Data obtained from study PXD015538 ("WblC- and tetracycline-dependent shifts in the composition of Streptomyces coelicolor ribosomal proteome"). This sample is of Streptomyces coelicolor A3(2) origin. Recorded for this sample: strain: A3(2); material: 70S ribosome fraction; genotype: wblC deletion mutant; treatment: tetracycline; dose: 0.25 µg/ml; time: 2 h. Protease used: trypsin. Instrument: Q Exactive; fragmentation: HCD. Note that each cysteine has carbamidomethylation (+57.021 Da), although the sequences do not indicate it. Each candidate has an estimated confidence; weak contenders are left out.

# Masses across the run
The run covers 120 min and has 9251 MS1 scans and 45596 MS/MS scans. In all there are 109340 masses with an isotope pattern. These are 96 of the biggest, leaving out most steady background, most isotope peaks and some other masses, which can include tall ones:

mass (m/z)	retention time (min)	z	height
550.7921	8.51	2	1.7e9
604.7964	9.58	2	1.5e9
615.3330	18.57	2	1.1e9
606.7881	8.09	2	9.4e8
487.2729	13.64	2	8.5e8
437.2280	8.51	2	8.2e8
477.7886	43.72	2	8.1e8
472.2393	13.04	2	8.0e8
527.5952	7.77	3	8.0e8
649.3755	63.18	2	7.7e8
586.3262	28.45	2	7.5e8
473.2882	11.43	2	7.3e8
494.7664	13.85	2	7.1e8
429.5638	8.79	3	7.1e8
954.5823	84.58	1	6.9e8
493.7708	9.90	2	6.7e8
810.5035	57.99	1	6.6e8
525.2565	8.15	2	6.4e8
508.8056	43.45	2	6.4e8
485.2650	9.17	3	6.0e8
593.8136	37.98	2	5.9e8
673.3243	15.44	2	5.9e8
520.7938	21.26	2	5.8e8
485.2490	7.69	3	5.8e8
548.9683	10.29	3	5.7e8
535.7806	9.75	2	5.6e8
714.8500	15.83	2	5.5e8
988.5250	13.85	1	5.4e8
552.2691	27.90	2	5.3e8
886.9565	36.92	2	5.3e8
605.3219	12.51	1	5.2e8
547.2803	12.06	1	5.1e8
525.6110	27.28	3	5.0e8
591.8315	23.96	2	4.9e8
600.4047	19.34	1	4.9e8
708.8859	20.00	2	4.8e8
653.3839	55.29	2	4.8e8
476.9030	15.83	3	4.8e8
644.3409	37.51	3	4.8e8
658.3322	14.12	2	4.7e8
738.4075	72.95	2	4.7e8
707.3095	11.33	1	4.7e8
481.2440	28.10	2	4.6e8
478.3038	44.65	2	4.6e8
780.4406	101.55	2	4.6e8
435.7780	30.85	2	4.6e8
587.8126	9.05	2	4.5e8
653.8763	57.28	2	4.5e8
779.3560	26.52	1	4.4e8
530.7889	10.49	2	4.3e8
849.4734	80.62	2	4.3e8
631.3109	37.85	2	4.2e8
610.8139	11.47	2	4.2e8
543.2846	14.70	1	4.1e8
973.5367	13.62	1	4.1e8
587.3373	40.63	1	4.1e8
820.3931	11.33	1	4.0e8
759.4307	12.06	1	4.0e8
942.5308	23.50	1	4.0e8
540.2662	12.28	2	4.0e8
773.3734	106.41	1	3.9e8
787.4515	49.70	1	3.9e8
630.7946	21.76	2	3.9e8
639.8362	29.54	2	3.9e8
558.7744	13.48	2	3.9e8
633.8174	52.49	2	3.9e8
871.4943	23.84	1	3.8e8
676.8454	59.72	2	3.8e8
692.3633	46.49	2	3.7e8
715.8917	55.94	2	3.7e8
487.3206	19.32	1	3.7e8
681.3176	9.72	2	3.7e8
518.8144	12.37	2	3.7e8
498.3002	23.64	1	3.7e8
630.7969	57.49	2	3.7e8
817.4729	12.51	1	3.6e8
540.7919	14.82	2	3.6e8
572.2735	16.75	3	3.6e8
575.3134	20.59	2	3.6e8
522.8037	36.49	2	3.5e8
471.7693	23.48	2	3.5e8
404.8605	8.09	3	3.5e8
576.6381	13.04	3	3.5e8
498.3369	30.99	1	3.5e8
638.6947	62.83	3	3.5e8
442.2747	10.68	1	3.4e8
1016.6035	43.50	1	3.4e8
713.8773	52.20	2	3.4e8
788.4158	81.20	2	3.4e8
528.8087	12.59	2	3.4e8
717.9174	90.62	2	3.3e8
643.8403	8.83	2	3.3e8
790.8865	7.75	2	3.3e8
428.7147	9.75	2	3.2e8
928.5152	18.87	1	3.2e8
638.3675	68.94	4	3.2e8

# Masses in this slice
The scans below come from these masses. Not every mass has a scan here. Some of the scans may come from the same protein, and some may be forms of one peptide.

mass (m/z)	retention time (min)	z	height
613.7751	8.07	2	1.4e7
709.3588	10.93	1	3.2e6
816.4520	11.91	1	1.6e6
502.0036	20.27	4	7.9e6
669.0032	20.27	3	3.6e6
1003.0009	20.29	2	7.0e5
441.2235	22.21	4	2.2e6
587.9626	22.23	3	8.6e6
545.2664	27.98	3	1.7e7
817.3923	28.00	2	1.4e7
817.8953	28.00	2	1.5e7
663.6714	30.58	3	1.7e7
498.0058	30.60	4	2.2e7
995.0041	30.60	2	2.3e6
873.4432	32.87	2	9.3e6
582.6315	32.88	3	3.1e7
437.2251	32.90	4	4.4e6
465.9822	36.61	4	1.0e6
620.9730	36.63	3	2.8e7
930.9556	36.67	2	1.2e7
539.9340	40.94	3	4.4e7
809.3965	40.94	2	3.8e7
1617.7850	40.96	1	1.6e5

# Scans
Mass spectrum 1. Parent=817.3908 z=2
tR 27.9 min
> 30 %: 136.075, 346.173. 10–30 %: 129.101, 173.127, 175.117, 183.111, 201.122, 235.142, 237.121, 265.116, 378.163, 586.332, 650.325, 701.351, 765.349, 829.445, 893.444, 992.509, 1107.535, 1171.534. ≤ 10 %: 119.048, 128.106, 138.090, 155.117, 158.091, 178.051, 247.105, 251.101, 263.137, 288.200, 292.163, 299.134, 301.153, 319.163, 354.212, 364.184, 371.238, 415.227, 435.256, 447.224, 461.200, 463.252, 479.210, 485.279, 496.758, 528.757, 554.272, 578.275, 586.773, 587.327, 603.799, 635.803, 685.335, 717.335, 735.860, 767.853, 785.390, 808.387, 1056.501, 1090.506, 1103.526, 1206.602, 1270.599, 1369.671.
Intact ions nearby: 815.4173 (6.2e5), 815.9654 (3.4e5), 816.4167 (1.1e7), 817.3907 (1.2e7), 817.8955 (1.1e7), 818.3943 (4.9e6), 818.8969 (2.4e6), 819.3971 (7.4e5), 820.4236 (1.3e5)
Peak identities:
  175.117 y1 +R
  288.200 y2 +L
  650.325 y5 +TNM[+15.9949]
  765.349 y6 +D
  893.444 y7 +K
  447.224 y7++
  1056.501 y8 +Y
  528.757 y8++
  1171.534 y9 +D
  1270.599 y10 +V
  635.803 y10++
  717.335 y11++ +Y
  767.853 y12++ +T
  201.122 b2 +VT
  364.184 b3 +Y
  463.252 b4 +V
  578.275 b5 +D
  158.091 y1-NH3
  371.238 y3-CH4SO
  485.279 y4-CH4SO
  701.351 y6-CH4SO
  829.445 y7-CH4SO
  415.227 y7-CH4SO++
  992.509 y8-CH4SO
  496.758 y8-CH4SO++
  1107.535 y9-CH4SO
  1206.602 y10-CH4SO
  1369.671 y11-CH4SO
  685.335 y11-CH4SO++
  735.860 y12-CH4SO++
  183.111 b2-H2O
  346.173 b3-H2O
  173.127 a2
  435.256 a4
  785.390 parent-CH4SO++
  808.387 parent-H2O++
  235.142 internal YV-CO
  237.121 internal TY-CO
  247.105 internal TY-H2O
  263.137 internal YV
  265.116 internal TY
  292.163 internal YK
  378.163 internal YVD
  479.210 internal TYVD
  136.075 immonium Y
Peptide: VTYVDYKDTNM[+15.9949]LR, probability 99%
Protein: Small ribosomal subunit protein bS18A (rpsR1, P66470)

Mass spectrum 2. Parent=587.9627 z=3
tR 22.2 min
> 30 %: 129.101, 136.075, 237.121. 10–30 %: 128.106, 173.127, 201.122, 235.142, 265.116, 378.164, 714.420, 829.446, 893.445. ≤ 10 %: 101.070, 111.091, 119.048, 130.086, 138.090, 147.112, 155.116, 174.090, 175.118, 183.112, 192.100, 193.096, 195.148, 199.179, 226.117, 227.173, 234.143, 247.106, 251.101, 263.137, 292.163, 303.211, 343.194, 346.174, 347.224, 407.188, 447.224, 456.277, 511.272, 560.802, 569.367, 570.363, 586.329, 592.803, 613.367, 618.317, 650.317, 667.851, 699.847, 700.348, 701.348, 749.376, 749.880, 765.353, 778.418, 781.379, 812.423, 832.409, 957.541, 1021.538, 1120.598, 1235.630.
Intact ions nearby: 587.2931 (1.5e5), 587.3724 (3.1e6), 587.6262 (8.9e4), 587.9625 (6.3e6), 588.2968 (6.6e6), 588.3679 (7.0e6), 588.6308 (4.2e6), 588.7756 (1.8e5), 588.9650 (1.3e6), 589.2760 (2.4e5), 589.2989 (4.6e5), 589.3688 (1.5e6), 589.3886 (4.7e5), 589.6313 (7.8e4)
Relative to scan 1, the neutral mass is about 128.10 Da heavier. Shared peaks include that scan's b2. Moved by the same mass, divided by the ion's charge: scan 1's y1 to 303.211 (y2 here), y5 to 778.418 (y6 here), y6 to 893.445 (y7 here), y7 to 1021.538 (y8 here), y7++ to 511.272 (y8++ here).
Peak identities:
  147.112 y1 +K
  303.211 y2 +R
  778.418 y6
  893.445 y7 +D
  447.224 y7++
  1021.538 y8 +K
  511.272 y8++
  592.803 y9++ +Y
  650.317 y10++ +D
  699.847 y11++ +V
  781.379 y12++ +Y
  201.122 b2 +VT
  129.101 y1-H2O
  130.086 y1-NH3
  714.420 y6-CH4SO
  829.446 y7-CH4SO
  957.541 y8-CH4SO
  1120.598 y9-CH4SO
  560.802 y9-CH4SO++
  1235.630 y10-CH4SO
  618.317 y10-CH4SO++
  667.851 y11-CH4SO++
  183.112 b2-H2O
  346.174 b3-H2O
  173.127 a2
  378.164 internal YVD
  407.188 internal DYK
  136.075 immonium Y
  700.348 y11++ isotope
Peptide: VTYVDYKDTNM[+15.9949]LRK, probability 99%
Protein: Small ribosomal subunit protein bS18A (rpsR1, P66470)

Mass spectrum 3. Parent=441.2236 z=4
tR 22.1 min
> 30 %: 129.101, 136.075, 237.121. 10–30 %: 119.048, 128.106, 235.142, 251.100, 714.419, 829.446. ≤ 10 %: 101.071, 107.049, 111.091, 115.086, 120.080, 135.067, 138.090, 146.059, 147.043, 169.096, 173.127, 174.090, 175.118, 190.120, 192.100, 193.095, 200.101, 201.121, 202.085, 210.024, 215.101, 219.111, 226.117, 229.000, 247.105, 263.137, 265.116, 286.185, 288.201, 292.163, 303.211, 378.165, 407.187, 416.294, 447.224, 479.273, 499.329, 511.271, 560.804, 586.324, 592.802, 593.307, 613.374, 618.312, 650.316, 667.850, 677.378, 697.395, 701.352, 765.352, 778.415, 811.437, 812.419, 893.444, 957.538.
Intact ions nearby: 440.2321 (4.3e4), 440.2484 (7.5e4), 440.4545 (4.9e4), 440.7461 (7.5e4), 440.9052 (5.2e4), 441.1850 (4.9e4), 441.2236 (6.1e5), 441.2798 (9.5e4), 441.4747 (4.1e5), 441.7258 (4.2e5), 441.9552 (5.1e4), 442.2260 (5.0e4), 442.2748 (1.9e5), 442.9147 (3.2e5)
Same neutral mass as scan 2, in a different charge state and at about the same time. Recurring here: scan 2's b2, y2, y6, y7, y7++, y8++, y9++ and y10++.
Peak identities:
  303.211 y2 +RK
  416.294 y3 +L
  778.415 y6 +TNM[+15.9949]
  893.444 y7 +D
  447.224 y7++
  511.271 y8++ +K
  592.802 y9++ +Y
  650.316 y10++ +D
  201.121 b2 +VT
  129.101 y1-H2O
  286.185 y2-NH3
  499.329 y4-CH4SO
  613.374 y5-CH4SO
  714.419 y6-CH4SO
  829.446 y7-CH4SO
  957.538 y8-CH4SO
  479.273 y8-CH4SO++
  560.804 y9-CH4SO++
  618.312 y10-CH4SO++
  173.127 a2
  378.165 internal YVD
  407.187 internal DYK
  136.075 immonium Y
  593.307 y9++ isotope
Peptide: VTYVDYKDTNM[+15.9949]LRK, probability 99%
Protein: Small ribosomal subunit protein bS18A (rpsR1, P66470)

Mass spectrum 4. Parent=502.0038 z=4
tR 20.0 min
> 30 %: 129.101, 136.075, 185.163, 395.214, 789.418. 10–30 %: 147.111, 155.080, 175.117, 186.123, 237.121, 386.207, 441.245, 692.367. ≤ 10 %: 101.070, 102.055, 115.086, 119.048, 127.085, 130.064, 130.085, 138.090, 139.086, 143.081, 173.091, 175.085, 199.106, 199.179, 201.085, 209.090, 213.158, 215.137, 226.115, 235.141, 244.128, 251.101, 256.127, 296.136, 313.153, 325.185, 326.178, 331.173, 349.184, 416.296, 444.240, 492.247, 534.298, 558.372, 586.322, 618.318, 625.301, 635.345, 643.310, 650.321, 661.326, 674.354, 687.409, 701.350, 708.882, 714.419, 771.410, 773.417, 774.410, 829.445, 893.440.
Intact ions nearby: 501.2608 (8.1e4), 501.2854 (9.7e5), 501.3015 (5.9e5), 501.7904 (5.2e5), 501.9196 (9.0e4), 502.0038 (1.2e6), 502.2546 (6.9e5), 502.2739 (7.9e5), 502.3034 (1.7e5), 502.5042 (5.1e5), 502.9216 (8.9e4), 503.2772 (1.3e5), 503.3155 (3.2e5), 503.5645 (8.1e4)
Against scan 2, this peptide measures about 243.12 Da heavier. Recurring here: that scan's y1, y7 and y10++. Shifted by that mass: that scan's b2 to 444.240 (b4 here).
Peak identities:
  147.111 y1 +K
  416.296 y3 +LR
  893.440 y7
  650.321 y10++ +DYK
  244.128 b2 +DK
  444.240 b4 +VT
  129.101 y1-H2O
  130.085 y1-NH3
  714.419 y6-CH4SO
  829.445 y7-CH4SO
  618.318 y10-CH4SO++
  226.115 b2-H2O
  325.185 b3-H2O
  136.075 immonium Y
Peptide: DKVTYVDYKDTNM[+15.9949]LRK, probability 90%
Protein: Small ribosomal subunit protein bS18A (rpsR1, P66470)

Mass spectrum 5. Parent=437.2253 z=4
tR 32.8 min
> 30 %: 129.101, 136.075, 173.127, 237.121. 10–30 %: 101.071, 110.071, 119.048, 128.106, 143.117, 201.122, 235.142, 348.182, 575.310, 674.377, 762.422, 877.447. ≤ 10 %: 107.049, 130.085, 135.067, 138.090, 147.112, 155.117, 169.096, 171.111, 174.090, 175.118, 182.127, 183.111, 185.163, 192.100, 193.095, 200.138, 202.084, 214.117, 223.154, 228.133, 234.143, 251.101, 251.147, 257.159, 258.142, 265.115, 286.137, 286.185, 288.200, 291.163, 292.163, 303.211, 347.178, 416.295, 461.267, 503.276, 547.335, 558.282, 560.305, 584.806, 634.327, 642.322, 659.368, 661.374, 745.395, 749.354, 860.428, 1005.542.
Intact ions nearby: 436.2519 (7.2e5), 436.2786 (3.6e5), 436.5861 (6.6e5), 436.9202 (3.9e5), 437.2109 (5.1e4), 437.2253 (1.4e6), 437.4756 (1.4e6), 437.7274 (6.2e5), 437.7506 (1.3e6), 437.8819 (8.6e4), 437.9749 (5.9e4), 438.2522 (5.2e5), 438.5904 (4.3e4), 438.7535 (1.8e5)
Against scan 3, this peptide measures about 15.99 Da lighter. Shared peaks include that scan's b2, y2 and y3. Moved by the same mass, divided by the ion's charge: that scan's y6 to 762.422, y7 to 877.447, y8++ to 503.276, y9++ to 584.806, y10++ to 642.322.
Peak identities:
  147.112 y1 +K
  303.211 y2 +R
  416.295 y3 +L
  547.335 y4 +M
  661.374 y5 +N
  762.422 y6 +T
  877.447 y7 +D
  1005.542 y8 +K
  503.276 y8++
  584.806 y9++ +Y
  642.322 y10++ +D
  201.122 b2 +VT
  129.101 y1-H2O
  130.085 y1-NH3
  286.185 y2-NH3
  200.138 y3-NH3++
  745.395 y6-NH3
  860.428 y7-NH3
  183.111 b2-H2O
  173.127 a2
  237.121 internal TY-CO
  265.115 internal TY
  292.163 internal YK
  136.075 immonium Y
Peptide: VTYVDYKDTNMLRK, probability 99%
Protein: Small ribosomal subunit protein bS18A (rpsR1, P66470)

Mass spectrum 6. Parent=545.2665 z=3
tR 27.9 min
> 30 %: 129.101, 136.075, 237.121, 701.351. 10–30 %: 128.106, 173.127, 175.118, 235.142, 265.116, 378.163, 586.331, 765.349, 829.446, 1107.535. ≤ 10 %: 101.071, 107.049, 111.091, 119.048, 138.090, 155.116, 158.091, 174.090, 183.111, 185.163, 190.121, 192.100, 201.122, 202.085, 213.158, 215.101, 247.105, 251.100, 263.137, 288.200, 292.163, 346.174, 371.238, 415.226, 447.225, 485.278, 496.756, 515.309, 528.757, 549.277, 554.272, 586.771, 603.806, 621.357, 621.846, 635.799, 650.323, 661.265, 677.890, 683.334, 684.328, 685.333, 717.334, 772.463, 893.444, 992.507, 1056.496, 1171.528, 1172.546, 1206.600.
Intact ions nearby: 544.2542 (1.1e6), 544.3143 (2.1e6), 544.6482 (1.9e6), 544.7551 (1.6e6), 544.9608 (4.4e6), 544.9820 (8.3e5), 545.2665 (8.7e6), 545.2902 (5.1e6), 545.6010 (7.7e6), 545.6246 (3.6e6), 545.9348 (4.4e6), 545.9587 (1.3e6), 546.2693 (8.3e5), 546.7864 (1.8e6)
Same neutral mass as scan 1, at another charge and at about the same time. The peaks in common include scan 1's y6, y7, y7++, y8, y8++, y9, y10++ and y11++.
Peak identities:
  175.118 y1 +R
  288.200 y2 +L
  549.277 y4 +NM[+15.9949]
  650.323 y5 +T
  765.349 y6 +D
  893.444 y7 +K
  447.225 y7++
  1056.496 y8 +Y
  528.757 y8++
  1171.528 y9 +D
  635.799 y10++ +V
  717.334 y11++ +Y
  201.122 b2 +VT
  158.091 y1-NH3
  371.238 y3-CH4SO
  485.278 y4-CH4SO
  701.351 y6-CH4SO
  829.446 y7-CH4SO
  415.226 y7-CH4SO++
  992.507 y8-CH4SO
  496.756 y8-CH4SO++
  1107.535 y9-CH4SO
  1206.600 y10-CH4SO
  603.806 y10-CH4SO++
  685.333 y11-CH4SO++
  183.111 b2-H2O
  346.174 b3-H2O
  173.127 a2
  378.163 internal YVD
  136.075 immonium Y
Peptide: VTYVDYKDTNM[+15.9949]LR, probability 99%
Protein: Small ribosomal subunit protein bS18A (rpsR1, P66470)

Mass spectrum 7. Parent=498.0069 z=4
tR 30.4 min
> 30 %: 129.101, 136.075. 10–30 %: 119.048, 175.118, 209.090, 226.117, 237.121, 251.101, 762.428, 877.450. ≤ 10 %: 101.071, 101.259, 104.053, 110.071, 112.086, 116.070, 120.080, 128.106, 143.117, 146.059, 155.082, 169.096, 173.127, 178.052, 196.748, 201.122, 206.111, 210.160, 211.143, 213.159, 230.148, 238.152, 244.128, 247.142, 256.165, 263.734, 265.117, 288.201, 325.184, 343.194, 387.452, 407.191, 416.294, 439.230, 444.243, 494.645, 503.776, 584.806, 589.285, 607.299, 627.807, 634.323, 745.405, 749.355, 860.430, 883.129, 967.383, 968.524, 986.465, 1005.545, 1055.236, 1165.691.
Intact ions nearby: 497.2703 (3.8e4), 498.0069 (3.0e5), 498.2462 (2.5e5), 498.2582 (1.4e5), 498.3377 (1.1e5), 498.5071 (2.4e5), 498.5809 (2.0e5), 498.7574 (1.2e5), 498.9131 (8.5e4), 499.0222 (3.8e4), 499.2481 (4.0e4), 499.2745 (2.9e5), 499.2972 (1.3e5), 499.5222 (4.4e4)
Against scan 4, the neutral mass is about 15.99 Da lighter. Recurring here: that scan's b2, b4 and y3. Moved by the same mass: scan 4's y7 to 877.450.
Peak identities:
  416.294 y3 +LRK
  762.428 y6 +TNM
  877.450 y7 +D
  439.230 y7++
  1005.545 y8 +K
  584.806 y9++ +Y
  244.128 b2 +DK
  343.194 b3 +V
  444.243 b4 +T
  607.299 b5 +Y
  129.101 y1-H2O
  745.405 y6-NH3
  860.430 y7-NH3
  226.117 b2-H2O
  325.184 b3-H2O
  407.191 internal DYK
  104.053 immonium M
  112.086 immonium R-NH3
  136.075 immonium Y
Peptide: DKVTYVDYKDTNMLRK, probability 99%
Protein: Small ribosomal subunit protein bS18A (rpsR1, P66470)

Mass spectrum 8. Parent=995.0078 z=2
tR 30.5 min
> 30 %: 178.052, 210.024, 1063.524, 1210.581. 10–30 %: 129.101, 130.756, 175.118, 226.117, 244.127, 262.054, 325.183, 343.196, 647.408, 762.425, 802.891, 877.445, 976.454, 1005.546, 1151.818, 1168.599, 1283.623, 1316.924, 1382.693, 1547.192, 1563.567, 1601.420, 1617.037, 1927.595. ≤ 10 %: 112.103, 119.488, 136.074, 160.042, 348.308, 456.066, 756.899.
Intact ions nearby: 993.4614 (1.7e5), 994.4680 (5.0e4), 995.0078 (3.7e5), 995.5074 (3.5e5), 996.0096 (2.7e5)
The same neutral mass as scan 7, at another charge and at about the same time. The peaks in common include that scan's b2, b3, y6, y7 and y8.
Peak identities:
  762.425 y6
  877.445 y7 +D
  1005.546 y8 +K
  1168.599 y9 +Y
  1283.623 y10 +D
  1382.693 y11 +V
  244.127 b2 +DK
  343.196 b3 +V
  129.101 y1-H2O
  226.117 b2-H2O
  325.183 b3-H2O
  136.074 immonium Y
Peptide: DKVTYVDYKDTNMLRK, probability 99%
Protein: Small ribosomal subunit protein bS18A (rpsR1, P66470)

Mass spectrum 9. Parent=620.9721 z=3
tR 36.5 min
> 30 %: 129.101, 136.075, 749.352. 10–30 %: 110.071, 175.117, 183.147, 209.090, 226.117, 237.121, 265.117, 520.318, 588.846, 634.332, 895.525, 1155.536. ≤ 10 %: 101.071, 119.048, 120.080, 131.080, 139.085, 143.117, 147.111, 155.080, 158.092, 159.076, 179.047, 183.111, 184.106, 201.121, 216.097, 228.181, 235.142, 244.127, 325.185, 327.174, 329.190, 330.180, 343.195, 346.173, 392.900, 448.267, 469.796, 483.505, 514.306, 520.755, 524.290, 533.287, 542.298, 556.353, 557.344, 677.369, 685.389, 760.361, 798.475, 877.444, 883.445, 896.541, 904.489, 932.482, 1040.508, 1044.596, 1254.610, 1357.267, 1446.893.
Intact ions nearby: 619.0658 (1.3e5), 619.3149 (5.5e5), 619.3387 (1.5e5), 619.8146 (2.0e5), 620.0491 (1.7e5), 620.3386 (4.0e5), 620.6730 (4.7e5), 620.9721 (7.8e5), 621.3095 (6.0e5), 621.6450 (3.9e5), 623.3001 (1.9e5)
Relative to scan 7, this peptide measures about 128.10 Da lighter. Shared peaks include scan 7's b2 and b3. Shifted by that mass, divided by the ion's charge: scan 7's y6 to 634.332 (y5 here), y7 to 749.352 (y6 here), y8 to 877.444 (y7 here), y9++ to 520.755 (y8++ here).
Peak identities:
  175.117 y1 +R
  533.287 y4 +NML
  634.332 y5 +T
  749.352 y6 +D
  877.444 y7 +K
  1040.508 y8 +Y
  520.755 y8++
  1155.536 y9 +D
  1254.610 y10 +V
  244.127 b2 +DK
  343.195 b3 +V
  158.092 y1-NH3
  226.117 b2-H2O
  325.185 b3-H2O
  136.075 immonium Y
Peptide: DKVTYVDYKDTNMLR, probability 99%
Protein: Small ribosomal subunit protein bS18A (rpsR1, P66470)

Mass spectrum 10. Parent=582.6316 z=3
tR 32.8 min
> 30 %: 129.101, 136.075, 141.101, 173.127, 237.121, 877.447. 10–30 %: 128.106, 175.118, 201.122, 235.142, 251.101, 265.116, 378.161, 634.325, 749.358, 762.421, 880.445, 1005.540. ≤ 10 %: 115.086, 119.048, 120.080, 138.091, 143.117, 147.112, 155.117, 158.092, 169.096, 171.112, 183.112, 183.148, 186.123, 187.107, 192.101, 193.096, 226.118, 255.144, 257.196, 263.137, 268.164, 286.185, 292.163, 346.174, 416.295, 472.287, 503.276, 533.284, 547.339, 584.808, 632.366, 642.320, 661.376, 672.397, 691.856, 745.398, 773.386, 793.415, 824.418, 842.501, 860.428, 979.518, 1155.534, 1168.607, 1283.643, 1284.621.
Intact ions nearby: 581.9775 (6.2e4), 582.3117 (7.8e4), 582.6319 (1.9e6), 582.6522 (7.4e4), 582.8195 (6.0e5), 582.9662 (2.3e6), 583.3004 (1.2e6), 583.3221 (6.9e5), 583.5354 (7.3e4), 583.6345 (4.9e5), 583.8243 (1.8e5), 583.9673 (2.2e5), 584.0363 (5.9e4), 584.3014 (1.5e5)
The same neutral mass as scan 5, in a different charge state and at about the same time. Recurring here: scan 5's y4, y5, y6, y7, y8, y8++, y9++ and y10++.
Peak identities:
  147.112 y1 +K
  416.295 y3 +LR
  547.339 y4 +M
  661.376 y5 +N
  762.421 y6 +T
  877.447 y7 +D
  1005.540 y8 +K
  503.276 y8++
  1168.607 y9 +Y
  584.808 y9++
  1283.643 y10 +D
  642.320 y10++
  691.856 y11++ +V
  773.386 y12++ +Y
  201.122 b2 +VT
  129.101 y1-H2O
  286.185 y2-NH3
  745.398 y6-NH3
  860.428 y7-NH3
  183.112 b2-H2O
  346.174 b3-H2O
  173.127 a2
  235.142 internal YV-CO
  237.121 internal TY-CO
  263.137 internal YV
  265.116 internal TY
  292.163 internal YK
  378.161 internal YVD
  136.075 immonium Y
Peptide: VTYVDYKDTNMLRK, probability 99%
Protein: Small ribosomal subunit protein bS18A (rpsR1, P66470)

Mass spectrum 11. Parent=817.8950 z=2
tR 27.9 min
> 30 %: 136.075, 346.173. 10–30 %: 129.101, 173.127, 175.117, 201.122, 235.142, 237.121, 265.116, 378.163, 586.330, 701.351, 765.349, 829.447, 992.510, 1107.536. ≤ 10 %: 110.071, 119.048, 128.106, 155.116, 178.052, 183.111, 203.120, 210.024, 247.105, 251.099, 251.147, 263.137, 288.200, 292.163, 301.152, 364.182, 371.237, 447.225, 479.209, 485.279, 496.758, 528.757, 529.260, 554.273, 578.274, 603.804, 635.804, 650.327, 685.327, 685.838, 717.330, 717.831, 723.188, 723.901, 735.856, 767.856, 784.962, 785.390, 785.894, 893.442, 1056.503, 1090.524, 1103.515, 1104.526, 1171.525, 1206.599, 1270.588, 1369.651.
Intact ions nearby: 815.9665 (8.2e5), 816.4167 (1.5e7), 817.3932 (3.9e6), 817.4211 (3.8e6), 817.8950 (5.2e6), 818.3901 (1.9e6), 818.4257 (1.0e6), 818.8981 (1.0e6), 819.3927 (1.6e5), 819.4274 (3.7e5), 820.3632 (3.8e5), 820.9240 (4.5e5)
Peak identities:
  175.117 y1 +R
  288.200 y2 +L
  650.327 y5 +TNM[+15.9949]
  765.349 y6 +D
  893.442 y7 +K
  447.225 y7++
  1056.503 y8 +Y
  528.757 y8++
  1171.525 y9 +D
  1270.588 y10 +V
  635.804 y10++
  717.330 y11++ +Y
  767.856 y12++ +T
  201.122 b2 +VT
  364.182 b3 +Y
  578.274 b5 +VD
  371.237 y3-CH4SO
  485.279 y4-CH4SO
  701.351 y6-CH4SO
  829.447 y7-CH4SO
  992.510 y8-CH4SO
  496.758 y8-CH4SO++
  1107.536 y9-CH4SO
  1206.599 y10-CH4SO
  603.804 y10-CH4SO++
  1369.651 y11-CH4SO
  735.856 y12-CH4SO++
  183.111 b2-H2O
  346.173 b3-H2O
  173.127 a2
  785.390 parent-CH4SO++
  235.142 internal YV-CO
  237.121 internal TY-CO
  247.105 internal TY-H2O
  263.137 internal YV
  265.116 internal TY
  292.163 internal YK
  378.163 internal YVD
  479.209 internal TYVD
  136.075 immonium Y
  529.260 y8++ isotope
  717.831 y11++ isotope
  785.894 parent-CH4SO++ isotope
Peptide: VTYVDYKDTNM[+15.9949]LR selected as M+1, probability 99%
Protein: Small ribosomal subunit protein bS18A (rpsR1, P66470)

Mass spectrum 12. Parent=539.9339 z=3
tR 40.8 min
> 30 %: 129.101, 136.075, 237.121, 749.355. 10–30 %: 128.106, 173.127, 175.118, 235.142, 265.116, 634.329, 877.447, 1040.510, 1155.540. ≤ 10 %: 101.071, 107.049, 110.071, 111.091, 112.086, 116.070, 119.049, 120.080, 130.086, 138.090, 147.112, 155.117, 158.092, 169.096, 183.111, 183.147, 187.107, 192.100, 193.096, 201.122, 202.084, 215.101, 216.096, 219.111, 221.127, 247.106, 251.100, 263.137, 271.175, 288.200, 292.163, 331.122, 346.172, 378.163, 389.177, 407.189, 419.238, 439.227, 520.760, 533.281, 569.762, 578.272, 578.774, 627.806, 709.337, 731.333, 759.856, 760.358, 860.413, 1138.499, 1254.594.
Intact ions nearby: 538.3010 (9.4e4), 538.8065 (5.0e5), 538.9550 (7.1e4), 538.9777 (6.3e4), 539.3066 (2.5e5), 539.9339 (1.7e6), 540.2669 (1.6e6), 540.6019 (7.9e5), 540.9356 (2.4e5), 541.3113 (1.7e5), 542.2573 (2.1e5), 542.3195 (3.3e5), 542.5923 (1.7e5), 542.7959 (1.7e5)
Against scan 1, the neutral mass is about 15.99 Da lighter. Shared peaks include that scan's b2, b5, y1 and y2. Shifted by that mass, divided by the ion's charge: that scan's y5 to 634.329, y6 to 749.355, y7 to 877.447, y7++ to 439.227, y8 to 1040.510.
Peak identities:
  175.118 y1 +R
  288.200 y2 +L
  419.238 y3 +M
  533.281 y4 +N
  634.329 y5 +T
  749.355 y6 +D
  877.447 y7 +K
  439.227 y7++
  1040.510 y8 +Y
  520.760 y8++
  1155.540 y9 +D
  1254.594 y10 +V
  627.806 y10++
  709.337 y11++ +Y
  759.856 y12++ +T
  201.122 b2 +VT
  578.272 b5 +YVD
  158.092 y1-NH3
  271.175 y2-NH3
  569.762 y9-NH3++
  183.111 b2-H2O
  346.172 b3-H2O
  173.127 a2
  187.107 internal VD-CO
  215.101 internal VD
  216.096 internal TN
  235.142 internal YV-CO
  237.121 internal TY-CO
  247.106 internal TY-H2O
  263.137 internal YV
  265.116 internal TY
  292.163 internal YK
  331.122 internal DTN
  378.163 internal YVD
  407.189 internal DYK
  112.086 immonium R-NH3
  136.075 immonium Y
  760.358 y12++ isotope
Peptide: VTYVDYKDTNMLR, probability 99%
Protein: Small ribosomal subunit protein bS18A (rpsR1, P66470)

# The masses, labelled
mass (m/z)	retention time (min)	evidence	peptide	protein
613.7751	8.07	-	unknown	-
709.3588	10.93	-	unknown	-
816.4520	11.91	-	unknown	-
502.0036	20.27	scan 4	DKVTYVDYKDTNM[+15.9949]LRK	rpsR1
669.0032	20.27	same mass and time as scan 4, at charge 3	DKVTYVDYKDTNM[+15.9949]LRK	rpsR1
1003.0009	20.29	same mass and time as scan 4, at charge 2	DKVTYVDYKDTNM[+15.9949]LRK	rpsR1
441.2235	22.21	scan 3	VTYVDYKDTNM[+15.9949]LRK	rpsR1
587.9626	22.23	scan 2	VTYVDYKDTNM[+15.9949]LRK	rpsR1
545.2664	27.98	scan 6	VTYVDYKDTNM[+15.9949]LR	rpsR1
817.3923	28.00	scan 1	VTYVDYKDTNM[+15.9949]LR	rpsR1
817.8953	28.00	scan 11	VTYVDYKDTNM[+15.9949]LR selected as M+1	rpsR1
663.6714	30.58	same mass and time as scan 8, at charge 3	DKVTYVDYKDTNMLRK	rpsR1
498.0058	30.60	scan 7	DKVTYVDYKDTNMLRK	rpsR1
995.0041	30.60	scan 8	DKVTYVDYKDTNMLRK	rpsR1
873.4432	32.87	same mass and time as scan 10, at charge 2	VTYVDYKDTNMLRK	rpsR1
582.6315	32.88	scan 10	VTYVDYKDTNMLRK	rpsR1
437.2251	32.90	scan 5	VTYVDYKDTNMLRK	rpsR1
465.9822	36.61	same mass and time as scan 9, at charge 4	DKVTYVDYKDTNMLR	rpsR1
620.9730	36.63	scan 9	DKVTYVDYKDTNMLR	rpsR1
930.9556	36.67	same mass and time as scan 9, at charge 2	DKVTYVDYKDTNMLR	rpsR1
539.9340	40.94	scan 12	VTYVDYKDTNMLR	rpsR1
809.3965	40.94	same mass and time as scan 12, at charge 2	VTYVDYKDTNMLR	rpsR1
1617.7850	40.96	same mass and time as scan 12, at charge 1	VTYVDYKDTNMLR	rpsR1

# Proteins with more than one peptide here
- Scans 1, 2, 3, 4, 5, 6, 7, 8, 9, 10, 11 and 12: 4 peptides of Small ribosomal subunit protein bS18A (rpsR1, P66470). These scans cover residues 19-34 of its 78 residues.